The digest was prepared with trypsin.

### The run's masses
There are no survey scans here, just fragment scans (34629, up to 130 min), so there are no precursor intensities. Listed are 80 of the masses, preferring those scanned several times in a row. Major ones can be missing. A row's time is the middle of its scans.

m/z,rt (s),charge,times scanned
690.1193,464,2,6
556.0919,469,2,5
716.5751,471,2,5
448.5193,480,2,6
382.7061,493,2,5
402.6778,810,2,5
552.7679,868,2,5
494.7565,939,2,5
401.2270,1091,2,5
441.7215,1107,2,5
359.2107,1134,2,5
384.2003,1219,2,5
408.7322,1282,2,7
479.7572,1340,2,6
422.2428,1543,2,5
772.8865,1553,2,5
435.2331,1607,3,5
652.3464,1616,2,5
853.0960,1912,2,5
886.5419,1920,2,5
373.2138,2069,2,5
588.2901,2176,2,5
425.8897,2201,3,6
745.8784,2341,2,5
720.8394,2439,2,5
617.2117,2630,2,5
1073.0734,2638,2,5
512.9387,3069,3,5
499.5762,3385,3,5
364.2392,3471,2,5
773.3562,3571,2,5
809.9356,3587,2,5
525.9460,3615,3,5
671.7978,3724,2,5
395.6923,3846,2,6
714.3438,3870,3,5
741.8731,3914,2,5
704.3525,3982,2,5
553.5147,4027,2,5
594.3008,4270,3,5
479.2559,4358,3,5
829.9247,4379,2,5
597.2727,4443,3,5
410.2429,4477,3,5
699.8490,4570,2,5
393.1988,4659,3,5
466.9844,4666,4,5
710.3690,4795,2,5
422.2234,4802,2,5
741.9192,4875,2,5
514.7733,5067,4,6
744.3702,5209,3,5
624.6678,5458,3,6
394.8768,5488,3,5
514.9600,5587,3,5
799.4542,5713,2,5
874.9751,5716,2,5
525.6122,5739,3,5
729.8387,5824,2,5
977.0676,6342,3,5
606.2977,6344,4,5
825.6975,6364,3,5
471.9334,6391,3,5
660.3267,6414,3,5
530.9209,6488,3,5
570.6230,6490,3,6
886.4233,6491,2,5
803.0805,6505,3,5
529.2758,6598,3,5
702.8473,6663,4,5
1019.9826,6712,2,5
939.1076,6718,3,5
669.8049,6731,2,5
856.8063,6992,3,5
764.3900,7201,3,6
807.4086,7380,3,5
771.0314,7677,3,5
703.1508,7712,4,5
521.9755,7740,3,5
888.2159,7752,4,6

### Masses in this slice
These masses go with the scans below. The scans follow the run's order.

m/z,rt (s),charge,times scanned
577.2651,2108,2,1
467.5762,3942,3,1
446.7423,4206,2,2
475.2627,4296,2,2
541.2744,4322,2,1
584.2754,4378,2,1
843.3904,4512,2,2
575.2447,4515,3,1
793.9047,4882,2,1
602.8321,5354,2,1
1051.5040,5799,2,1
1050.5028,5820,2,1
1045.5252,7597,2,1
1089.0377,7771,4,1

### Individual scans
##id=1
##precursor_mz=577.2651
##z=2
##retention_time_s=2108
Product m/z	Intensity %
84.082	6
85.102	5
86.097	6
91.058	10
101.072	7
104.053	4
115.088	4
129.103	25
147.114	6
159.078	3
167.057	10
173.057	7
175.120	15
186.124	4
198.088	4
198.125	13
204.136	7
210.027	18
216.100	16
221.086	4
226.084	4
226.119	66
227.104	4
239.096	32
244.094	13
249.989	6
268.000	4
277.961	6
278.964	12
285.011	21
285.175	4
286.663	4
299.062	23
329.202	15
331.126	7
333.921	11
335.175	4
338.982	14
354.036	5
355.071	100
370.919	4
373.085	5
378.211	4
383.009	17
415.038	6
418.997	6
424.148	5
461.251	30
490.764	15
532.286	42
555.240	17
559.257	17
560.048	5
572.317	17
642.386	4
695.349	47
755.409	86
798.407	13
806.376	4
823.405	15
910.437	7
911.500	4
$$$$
Top candidate: GDASQYAGATGR
Est. probability: 99%
Peak annotations: 101.072 imm(Q) | 173.057 b2 | 175.120 y1 | 216.100 a3 | 226.084 b3-18 | 244.094 b3 | 331.126 b4 | 461.251 y5 | 532.286 y6 | 695.349 y7 | 806.376 y8-17 | 823.405 y8 | 910.437 y9

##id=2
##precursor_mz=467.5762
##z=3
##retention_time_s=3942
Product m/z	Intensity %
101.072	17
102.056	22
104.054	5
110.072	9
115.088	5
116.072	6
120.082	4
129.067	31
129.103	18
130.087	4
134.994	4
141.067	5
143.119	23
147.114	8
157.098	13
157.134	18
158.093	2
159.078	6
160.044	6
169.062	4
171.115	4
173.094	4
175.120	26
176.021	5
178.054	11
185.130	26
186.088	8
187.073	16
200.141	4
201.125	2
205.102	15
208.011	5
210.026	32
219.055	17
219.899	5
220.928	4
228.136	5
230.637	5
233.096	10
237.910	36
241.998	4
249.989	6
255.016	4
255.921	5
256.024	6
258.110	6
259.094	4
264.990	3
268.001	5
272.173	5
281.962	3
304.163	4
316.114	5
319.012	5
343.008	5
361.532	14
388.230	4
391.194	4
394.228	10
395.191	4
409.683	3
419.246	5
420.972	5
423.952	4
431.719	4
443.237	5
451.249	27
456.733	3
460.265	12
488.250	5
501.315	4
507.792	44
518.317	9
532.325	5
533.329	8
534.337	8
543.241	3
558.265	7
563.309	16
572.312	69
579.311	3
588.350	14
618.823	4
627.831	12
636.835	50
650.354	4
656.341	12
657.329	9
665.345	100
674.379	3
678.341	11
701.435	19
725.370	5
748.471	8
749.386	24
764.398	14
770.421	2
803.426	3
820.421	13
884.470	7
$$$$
Top candidate: AGEELNLVDRER
Est. probability: 99%
Peak annotations: 101.072 a2 | 102.056 imm(E) | 129.067 b2 | 158.093 y1-17 | 159.078 internal-GE-28 | 169.062 internal-GE-18 | 175.120 y1 | 187.073 internal-GE | 200.141 internal-LN-28 | 228.136 internal-LN | 230.637 y3^2+ | 258.110 b3 | 259.094 internal-EE | 304.163 y2 | 316.114 internal-GEE | 394.228 y6^2+ | 443.237 y3-17 | 451.249 y7^2+ | 460.265 y3 | 507.792 y8^2+ | 558.265 y4-17 | 563.309 y9-18^2+ | 572.312 y9^2+ | 627.831 y10-18^2+ | 636.835 y10^2+ | 657.329 y5-17 | 665.345 y11^2+ | 770.421 y6-17 | 884.470 y7-17

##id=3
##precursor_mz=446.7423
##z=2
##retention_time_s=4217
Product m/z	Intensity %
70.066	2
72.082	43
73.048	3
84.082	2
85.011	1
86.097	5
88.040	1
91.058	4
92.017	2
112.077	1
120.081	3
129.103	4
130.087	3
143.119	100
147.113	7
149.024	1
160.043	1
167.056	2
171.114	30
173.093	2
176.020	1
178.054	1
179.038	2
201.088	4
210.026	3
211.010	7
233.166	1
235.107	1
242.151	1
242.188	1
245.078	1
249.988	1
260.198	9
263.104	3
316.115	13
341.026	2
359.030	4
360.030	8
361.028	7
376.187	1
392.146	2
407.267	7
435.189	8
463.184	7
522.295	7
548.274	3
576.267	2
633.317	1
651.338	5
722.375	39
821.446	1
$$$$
Top candidate: AVAEDFLK
Est. probability: 99%
Peak annotations: 72.082 imm(V) | 84.082 imm(K-17) | 86.097 imm(L/I) | 88.040 imm(D) | 120.081 imm(F) | 129.103 y1-18 | 130.087 y1-17 | 143.119 a2 | 147.113 y1 | 171.114 b2 | 173.093 internal-AE-28 | 201.088 internal-AE | 235.107 internal-DF-28 | 242.151 b3 | 242.188 y2-18 | 245.078 internal-ED | 260.198 y2 | 263.104 internal-DF | 316.115 internal-AED | 376.187 internal-DFL | 392.146 internal-EDF | 407.267 y3 | 463.184 internal-AEDF | 522.295 y4 | 651.338 y5 | 722.375 y6 | 821.446 y7

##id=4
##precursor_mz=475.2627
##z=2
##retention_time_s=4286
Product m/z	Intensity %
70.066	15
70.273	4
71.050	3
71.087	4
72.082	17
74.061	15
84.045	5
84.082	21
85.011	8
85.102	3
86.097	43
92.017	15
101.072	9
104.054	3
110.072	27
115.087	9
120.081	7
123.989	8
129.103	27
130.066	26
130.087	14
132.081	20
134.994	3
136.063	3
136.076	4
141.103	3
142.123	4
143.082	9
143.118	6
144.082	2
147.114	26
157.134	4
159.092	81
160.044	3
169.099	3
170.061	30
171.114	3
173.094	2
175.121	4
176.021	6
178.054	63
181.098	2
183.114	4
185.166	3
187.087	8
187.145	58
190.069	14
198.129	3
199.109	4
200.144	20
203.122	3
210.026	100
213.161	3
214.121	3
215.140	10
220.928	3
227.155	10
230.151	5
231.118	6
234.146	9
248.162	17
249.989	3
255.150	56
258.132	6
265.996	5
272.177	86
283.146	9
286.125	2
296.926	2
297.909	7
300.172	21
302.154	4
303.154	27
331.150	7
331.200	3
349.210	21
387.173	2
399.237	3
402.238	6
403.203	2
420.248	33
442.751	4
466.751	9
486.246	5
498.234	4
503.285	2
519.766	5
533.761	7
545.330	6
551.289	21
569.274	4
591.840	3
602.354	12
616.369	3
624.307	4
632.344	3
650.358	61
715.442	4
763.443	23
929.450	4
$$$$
Top candidate: WLVMATTK
Est. probability: 99%
Peak annotations: 72.082 imm(V) | 74.061 imm(T) | 84.082 imm(K-17) | 86.097 imm(L/I) | 104.054 imm(M) | 129.103 y1-18 | 130.087 y1-17 | 147.114 y1 | 159.092 imm(W) | 230.151 y2-18 | 248.162 y2 | 272.177 a2 | 300.172 b2 | 302.154 internal-VMA | 331.200 y3-18 | 349.210 y3 | 399.237 b3 | 402.238 y4-18 | 403.203 internal-VMAT | 420.248 y4 | 466.751 p-17^2+ | 551.289 y5 | 632.344 y6-18 | 650.358 y6 | 763.443 y7

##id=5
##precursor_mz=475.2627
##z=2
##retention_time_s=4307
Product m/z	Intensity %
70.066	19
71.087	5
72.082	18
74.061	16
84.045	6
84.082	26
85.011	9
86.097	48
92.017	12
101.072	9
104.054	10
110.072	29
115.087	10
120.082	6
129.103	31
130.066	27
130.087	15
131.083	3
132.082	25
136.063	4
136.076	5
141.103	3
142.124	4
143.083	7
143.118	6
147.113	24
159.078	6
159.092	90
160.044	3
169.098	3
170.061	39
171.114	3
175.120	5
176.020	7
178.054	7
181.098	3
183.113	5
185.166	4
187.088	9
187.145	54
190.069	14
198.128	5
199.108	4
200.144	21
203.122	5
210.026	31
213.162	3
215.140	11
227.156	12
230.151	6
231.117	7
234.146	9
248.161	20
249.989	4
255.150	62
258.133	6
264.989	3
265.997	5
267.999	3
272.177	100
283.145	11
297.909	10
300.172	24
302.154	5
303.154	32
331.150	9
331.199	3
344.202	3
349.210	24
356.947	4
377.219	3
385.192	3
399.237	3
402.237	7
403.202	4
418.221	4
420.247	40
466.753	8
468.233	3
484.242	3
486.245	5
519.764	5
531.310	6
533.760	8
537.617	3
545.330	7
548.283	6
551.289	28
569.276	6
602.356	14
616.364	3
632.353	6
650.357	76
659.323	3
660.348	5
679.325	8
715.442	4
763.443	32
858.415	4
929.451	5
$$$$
The same precursor as scan 4 and at about the same time. The peaks in common include that scan's b3, y1, y2, y3, y4, y5, y6 and y7.
Top candidate: WLVMATTK
Est. probability: 99%
Peak annotations: 72.082 imm(V) | 74.061 imm(T) | 84.082 imm(K-17) | 86.097 imm(L/I) | 104.054 imm(M) | 129.103 y1-18 | 130.087 y1-17 | 147.113 y1 | 159.092 imm(W) | 185.166 internal-LV-28 | 203.122 internal-VM-28 | 213.162 internal-LV | 230.151 y2-18 | 231.117 internal-VM | 248.161 y2 | 272.177 a2 | 300.172 b2 | 302.154 internal-VMA | 331.199 y3-18 | 344.202 internal-LVM | 349.210 y3 | 399.237 b3 | 402.237 y4-18 | 403.202 internal-VMAT | 420.247 y4 | 466.753 p-17^2+ | 551.289 y5 | 632.353 y6-18 | 650.357 y6 | 763.443 y7

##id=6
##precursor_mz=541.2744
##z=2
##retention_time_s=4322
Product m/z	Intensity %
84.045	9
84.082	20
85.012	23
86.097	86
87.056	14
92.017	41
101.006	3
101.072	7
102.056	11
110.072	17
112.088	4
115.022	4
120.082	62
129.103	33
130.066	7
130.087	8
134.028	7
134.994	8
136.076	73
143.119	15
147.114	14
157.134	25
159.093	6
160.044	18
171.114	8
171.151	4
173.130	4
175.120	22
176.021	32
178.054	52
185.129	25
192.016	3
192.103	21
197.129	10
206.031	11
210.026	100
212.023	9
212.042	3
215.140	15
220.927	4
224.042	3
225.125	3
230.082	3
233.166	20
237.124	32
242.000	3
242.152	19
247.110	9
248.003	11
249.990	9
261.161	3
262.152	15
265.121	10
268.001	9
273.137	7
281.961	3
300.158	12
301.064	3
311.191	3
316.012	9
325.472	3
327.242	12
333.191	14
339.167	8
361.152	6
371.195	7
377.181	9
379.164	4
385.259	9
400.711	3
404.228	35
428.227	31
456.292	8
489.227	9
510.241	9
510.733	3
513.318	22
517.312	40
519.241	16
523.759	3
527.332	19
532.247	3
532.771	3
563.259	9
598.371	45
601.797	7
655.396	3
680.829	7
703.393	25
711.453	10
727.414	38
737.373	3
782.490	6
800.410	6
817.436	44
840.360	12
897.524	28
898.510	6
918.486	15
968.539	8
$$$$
Top candidate: YTNWLAGTR
Est. probability: 99%
Peak annotations: 86.097 imm(L/I) | 87.056 imm(N) | 112.088 imm(R-17) | 136.076 imm(Y) | 159.093 imm(W) | 175.120 y1 | 237.124 a2 | 242.152 internal-LAG | 247.110 b2-18 | 265.121 b2 | 333.191 y3 | 361.152 b3-18 | 379.164 b3 | 400.711 y7-17^2+ | 404.228 y4 | 517.312 y5 | 703.393 y6 | 800.410 y7-17 | 817.436 y7 | 918.486 y8
Likely interfering peptide: LADALAGRPVV, charge 2, m/z 541.32; its peaks: 185.129 b2 | 300.158 b3 | 371.195 b4 | 527.332 y5 | 598.371 y6 | 711.453 y7 | 782.490 y8 | 897.524 y9

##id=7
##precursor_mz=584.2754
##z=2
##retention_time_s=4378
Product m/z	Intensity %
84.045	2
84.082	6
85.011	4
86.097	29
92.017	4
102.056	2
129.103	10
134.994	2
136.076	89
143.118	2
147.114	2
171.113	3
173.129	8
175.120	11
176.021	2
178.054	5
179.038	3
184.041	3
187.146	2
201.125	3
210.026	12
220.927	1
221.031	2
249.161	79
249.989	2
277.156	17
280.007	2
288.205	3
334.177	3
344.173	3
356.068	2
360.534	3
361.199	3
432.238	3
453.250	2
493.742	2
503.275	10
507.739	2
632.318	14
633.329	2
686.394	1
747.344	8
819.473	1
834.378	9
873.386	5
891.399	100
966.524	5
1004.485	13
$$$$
Top candidate: YLGSDEAAWR
Est. probability: 99%
Peak annotations: 84.045 imm(E-18) | 86.097 imm(L/I) | 102.056 imm(E) | 136.076 imm(Y) | 143.118 internal-LG-28 | 171.113 internal-LG | 175.120 y1 | 249.161 a2 | 277.156 b2 | 334.177 b3 | 344.173 y2-17 | 361.199 y2 | 432.238 y3 | 493.742 y9-18^2+ | 503.275 y4 | 632.318 y5 | 747.344 y6 | 834.378 y7 | 873.386 y8-18 | 891.399 y8 | 1004.485 y9

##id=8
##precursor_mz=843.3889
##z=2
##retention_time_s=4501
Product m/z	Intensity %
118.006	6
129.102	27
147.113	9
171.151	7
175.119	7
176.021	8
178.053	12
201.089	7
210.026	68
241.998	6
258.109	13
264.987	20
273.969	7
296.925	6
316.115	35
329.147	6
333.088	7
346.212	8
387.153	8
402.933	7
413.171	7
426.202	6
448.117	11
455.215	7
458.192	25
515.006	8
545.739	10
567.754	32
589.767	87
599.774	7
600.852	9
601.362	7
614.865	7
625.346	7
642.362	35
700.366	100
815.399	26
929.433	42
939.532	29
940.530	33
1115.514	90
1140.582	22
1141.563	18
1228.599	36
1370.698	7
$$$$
Top candidate: AEDAALWNDPQEAQK
Est. probability: 99%
Peak annotations: 129.102 y1-18 | 147.113 y1 | 201.089 b2 | 258.109 internal-QE | 316.115 b3 | 329.147 internal-QEA | 346.212 y3 | 387.153 b4 | 426.202 internal-PQEA | 458.192 b5 | 700.366 y6 | 815.399 y7 | 929.433 y8 | 1115.514 y9 | 1228.599 y10 | 1370.698 y12

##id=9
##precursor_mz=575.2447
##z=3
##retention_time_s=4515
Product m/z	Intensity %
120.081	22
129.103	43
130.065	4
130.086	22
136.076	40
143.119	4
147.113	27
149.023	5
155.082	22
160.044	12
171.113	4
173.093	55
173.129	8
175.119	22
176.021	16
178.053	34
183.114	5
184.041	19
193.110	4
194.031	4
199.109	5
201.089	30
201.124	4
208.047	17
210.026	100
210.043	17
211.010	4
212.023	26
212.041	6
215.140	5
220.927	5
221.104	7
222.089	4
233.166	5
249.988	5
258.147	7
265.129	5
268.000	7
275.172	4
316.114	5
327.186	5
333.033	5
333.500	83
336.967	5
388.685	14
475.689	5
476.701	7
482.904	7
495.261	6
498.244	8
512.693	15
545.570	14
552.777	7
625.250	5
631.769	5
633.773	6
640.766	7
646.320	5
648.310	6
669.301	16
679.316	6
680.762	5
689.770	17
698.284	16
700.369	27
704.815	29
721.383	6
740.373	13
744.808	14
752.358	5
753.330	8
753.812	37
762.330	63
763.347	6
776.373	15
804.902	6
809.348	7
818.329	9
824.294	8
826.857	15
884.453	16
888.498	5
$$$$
Relative to scan 8, this peptide measures about 37.95 Da heavier. Recurring here: that scan's b2, b3, y1 and y6.
Top candidate: AEDAALWNDPQEAQK + a calcium ion in place of two protons (+37.947 Da) (site open)
Est. probability: 90%
Peak annotations: 129.103 y1-18 | 130.086 y1-17 | 147.113 y1 | 173.093 a2 | 201.089 b2 | 258.147 y2-17 | 275.172 y2 | 316.114 b3 | 475.689 y8-17^2+ | 625.250 y10-17^2+ | 633.773 y10^2+ | 669.301 y11^2+ | 700.369 y6 | 704.815 y12^2+ | 753.330 y13-18^2+ | 753.812 y13-17^2+ | 762.330 y13^2+ | 818.329 y14-17^2+ | 826.857 y14^2+

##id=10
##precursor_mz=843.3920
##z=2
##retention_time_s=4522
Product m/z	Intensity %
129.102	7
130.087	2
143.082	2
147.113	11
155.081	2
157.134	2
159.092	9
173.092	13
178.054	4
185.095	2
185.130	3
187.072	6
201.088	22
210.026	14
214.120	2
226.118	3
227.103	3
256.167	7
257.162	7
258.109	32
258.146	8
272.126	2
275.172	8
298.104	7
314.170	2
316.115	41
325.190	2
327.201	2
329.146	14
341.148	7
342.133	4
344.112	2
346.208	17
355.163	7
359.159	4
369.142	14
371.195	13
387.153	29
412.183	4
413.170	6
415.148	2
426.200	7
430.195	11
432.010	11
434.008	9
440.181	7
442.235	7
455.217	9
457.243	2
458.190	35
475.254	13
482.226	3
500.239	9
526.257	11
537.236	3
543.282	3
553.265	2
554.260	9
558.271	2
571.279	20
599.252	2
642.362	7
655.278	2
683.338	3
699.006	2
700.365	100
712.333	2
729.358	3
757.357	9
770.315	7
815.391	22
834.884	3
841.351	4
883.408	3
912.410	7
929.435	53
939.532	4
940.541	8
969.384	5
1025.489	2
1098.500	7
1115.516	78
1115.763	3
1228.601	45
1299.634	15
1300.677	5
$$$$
Same precursor as scan 8 and at about the same time. Recurring here: scan 8's b5, y1, y3, y6, y7, y8, y9 and y10.
Top candidate: AEDAALWNDPQEAQK
Est. probability: 99%
Peak annotations: 129.102 y1-18 | 130.087 y1-17 | 143.082 internal-AA | 147.113 y1 | 157.134 internal-AL-28 | 159.092 imm(W) | 173.092 a2 | 185.130 internal-AL | 187.072 internal-DA | 201.088 b2 | 226.118 internal-PQ | 256.167 internal-AAL | 257.162 y2-18 | 258.109 internal-QE | 258.146 y2-17 | 275.172 y2 | 298.104 b3-18 | 316.115 b3 | 329.146 internal-QEA | 341.148 internal-DPQ | 346.208 y3 | 355.163 internal-PQE | 359.159 a4 | 369.142 b4-18 | 371.195 internal-DAAL | 387.153 b4 | 426.200 internal-PQEA | 430.195 a5 | 440.181 b5-18 | 457.243 y4-18 | 458.190 b5 | 475.254 y4 | 543.282 a6 | 553.265 b6-18 | 554.260 internal-PQEAQ | 571.279 b6 | 683.338 y6-17 | 700.365 y6 | 729.358 a7 | 757.357 b7 | 815.391 y7 | 834.884 p-17^2+ | 912.410 y8-17 | 929.435 y8 | 1115.516 y9 | 1228.601 y10 | 1299.634 y11

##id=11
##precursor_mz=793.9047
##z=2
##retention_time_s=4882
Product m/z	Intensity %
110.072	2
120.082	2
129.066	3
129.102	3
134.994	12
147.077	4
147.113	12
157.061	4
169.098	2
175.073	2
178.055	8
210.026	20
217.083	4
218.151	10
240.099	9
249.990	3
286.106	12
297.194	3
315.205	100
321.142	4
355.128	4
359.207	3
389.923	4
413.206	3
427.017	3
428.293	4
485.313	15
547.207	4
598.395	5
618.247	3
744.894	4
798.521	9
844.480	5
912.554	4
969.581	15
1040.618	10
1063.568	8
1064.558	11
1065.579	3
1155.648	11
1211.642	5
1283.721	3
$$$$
Top candidate: SSEQDAGNSLLGIPAK
Est. probability: 99%
Peak annotations: 129.066 internal-AG | 129.102 y1-18 | 147.077 a2 | 147.113 y1 | 157.061 b2-18 | 169.098 internal-PA | 175.073 b2 | 217.083 internal-SE | 218.151 y2 | 286.106 b3-18 | 297.194 y3-18 | 315.205 y3 | 428.293 y4 | 485.313 y5 | 547.207 b5 | 598.395 y6 | 618.247 b6 | 798.521 y8 | 912.554 y9 | 969.581 y10 | 1040.618 y11 | 1155.648 y12 | 1283.721 y13

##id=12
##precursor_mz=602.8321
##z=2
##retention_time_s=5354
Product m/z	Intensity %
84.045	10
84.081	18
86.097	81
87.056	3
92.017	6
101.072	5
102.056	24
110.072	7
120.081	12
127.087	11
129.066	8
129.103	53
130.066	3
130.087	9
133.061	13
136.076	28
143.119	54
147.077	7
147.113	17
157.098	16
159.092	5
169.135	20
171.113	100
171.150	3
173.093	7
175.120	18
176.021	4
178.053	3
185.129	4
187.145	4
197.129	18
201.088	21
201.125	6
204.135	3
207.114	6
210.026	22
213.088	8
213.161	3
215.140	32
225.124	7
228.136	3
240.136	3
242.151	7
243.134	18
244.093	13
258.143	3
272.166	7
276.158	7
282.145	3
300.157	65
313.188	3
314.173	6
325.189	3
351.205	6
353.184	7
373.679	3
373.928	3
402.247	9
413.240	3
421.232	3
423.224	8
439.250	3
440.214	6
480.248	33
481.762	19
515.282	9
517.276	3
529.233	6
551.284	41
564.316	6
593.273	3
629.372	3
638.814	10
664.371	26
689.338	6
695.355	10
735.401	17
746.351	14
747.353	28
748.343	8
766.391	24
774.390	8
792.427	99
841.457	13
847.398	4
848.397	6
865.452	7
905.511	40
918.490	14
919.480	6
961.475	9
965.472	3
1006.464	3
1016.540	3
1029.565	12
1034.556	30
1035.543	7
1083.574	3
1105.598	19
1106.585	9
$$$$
Top candidate: VAELGAIAGFEK
Est. probability: 99%
Peak annotations: 84.045 imm(E-18) | 84.081 imm(K-17) | 86.097 imm(L/I) | 102.056 imm(E) | 120.081 imm(F) | 129.103 y1-18 | 130.087 y1-17 | 143.119 a2 | 147.113 y1 | 171.113 b2 | 173.093 internal-AE-28 | 185.129 internal-AI | 201.088 internal-AE | 215.140 internal-EL-28 | 225.124 internal-EL-18 | 242.151 internal-LGA | 243.134 internal-EL | 258.143 y2-18 | 276.158 y2 | 282.145 b3-18 | 300.157 b3 | 313.188 internal-GAIA | 314.173 internal-AEL | 413.240 b4 | 423.224 y3 | 480.248 y4 | 551.284 y5 | 664.371 y6 | 735.401 y7 | 792.427 y8 | 905.511 y9 | 1016.540 y10-18 | 1034.556 y10 | 1105.598 y11
Likely interfering peptide: AGDPVAMAAAFGK, charge 2, m/z 603.30; its peaks: 129.066 b2 | 204.135 y2 | 244.093 b3 | 351.205 y3 | 440.214 b5 | 564.316 y6 | 695.355 y7 | 766.391 y8

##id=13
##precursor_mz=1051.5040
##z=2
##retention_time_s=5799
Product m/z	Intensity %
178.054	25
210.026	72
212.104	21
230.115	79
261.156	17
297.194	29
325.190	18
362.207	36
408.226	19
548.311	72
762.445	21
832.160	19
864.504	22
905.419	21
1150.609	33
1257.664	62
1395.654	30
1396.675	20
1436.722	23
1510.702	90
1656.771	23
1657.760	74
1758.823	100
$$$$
Top candidate: AGTITFDDEGTETTLSVTGGK with an M+2 precursor
Est. probability: 90%
Peak annotations: 212.104 b3-18 | 230.115 b3 | 261.156 y3 | 325.190 b4-18 | 362.207 y4 | 548.311 y6 | 762.445 y8 | 1150.609 y12 | 1656.771 y16 | 1657.760 y16 M+1

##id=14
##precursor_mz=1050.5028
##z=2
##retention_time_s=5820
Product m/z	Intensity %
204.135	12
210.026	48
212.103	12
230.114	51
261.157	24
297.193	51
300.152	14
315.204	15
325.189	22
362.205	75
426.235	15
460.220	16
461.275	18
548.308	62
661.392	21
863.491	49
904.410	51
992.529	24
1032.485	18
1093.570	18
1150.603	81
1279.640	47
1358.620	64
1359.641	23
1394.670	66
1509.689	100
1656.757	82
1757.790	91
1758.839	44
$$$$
Top candidate: AGTITFDDEGTETTLSVTGGK
Est. probability: 99%
Peak annotations: 204.135 y2 | 212.103 b3-18 | 230.114 b3 | 261.157 y3 | 325.189 b4-18 | 362.205 y4 | 426.235 b5-18 | 461.275 y5 | 548.308 y6 | 661.392 y7 | 863.491 y9 | 992.529 y10 | 1093.570 y11 | 1150.603 y12 | 1279.640 y13 | 1394.670 y14 | 1509.689 y15 | 1656.757 y16 | 1757.790 y17

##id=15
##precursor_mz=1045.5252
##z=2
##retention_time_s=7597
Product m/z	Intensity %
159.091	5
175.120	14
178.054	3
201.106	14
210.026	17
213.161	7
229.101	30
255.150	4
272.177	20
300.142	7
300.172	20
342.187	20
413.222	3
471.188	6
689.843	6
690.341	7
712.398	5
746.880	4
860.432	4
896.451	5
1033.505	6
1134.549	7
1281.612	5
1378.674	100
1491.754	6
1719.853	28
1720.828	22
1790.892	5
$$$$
Top candidate: WLAPMLPFTTEEAWLER
Est. probability: 99%
Peak annotations: 159.091 imm(W) | 175.120 y1 | 201.106 internal-PM-28 | 229.101 internal-PM | 272.177 a2 | 300.142 internal-APM | 300.172 b2 | 342.187 internal-PML | 413.222 internal-LAPM | 689.843 y11^2+ | 690.341 y11^2+ M+1 | 712.398 b6 | 860.432 y14^2+ | 1033.505 y8 | 1134.549 y9 | 1281.612 y10 | 1378.674 y11 | 1491.754 y12 | 1719.853 y14 | 1790.892 y15

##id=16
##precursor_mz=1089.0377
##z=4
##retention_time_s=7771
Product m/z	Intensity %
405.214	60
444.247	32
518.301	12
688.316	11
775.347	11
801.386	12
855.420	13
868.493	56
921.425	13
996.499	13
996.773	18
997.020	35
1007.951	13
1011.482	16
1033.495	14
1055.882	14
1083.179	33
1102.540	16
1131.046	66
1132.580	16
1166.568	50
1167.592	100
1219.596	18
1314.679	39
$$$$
Top candidate: none found

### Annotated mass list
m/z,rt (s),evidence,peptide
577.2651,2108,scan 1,GDASQYAGATGR
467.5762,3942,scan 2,AGEELNLVDRER
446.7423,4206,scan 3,AVAEDFLK
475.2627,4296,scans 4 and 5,WLVMATTK
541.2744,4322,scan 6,YTNWLAGTR
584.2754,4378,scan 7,YLGSDEAAWR
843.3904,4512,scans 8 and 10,AEDAALWNDPQEAQK
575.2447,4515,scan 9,"AEDAALWNDPQEAQK and a calcium ion in place of two protons (+37.947 Da), position not fixed by the fragments"
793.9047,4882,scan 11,SSEQDAGNSLLGIPAK
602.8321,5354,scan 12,VAELGAIAGFEK
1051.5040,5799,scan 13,AGTITFDDEGTETTLSVTGGK with an M+2 precursor
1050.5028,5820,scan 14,AGTITFDDEGTETTLSVTGGK
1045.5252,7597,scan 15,WLAPMLPFTTEEAWLER
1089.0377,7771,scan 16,unknown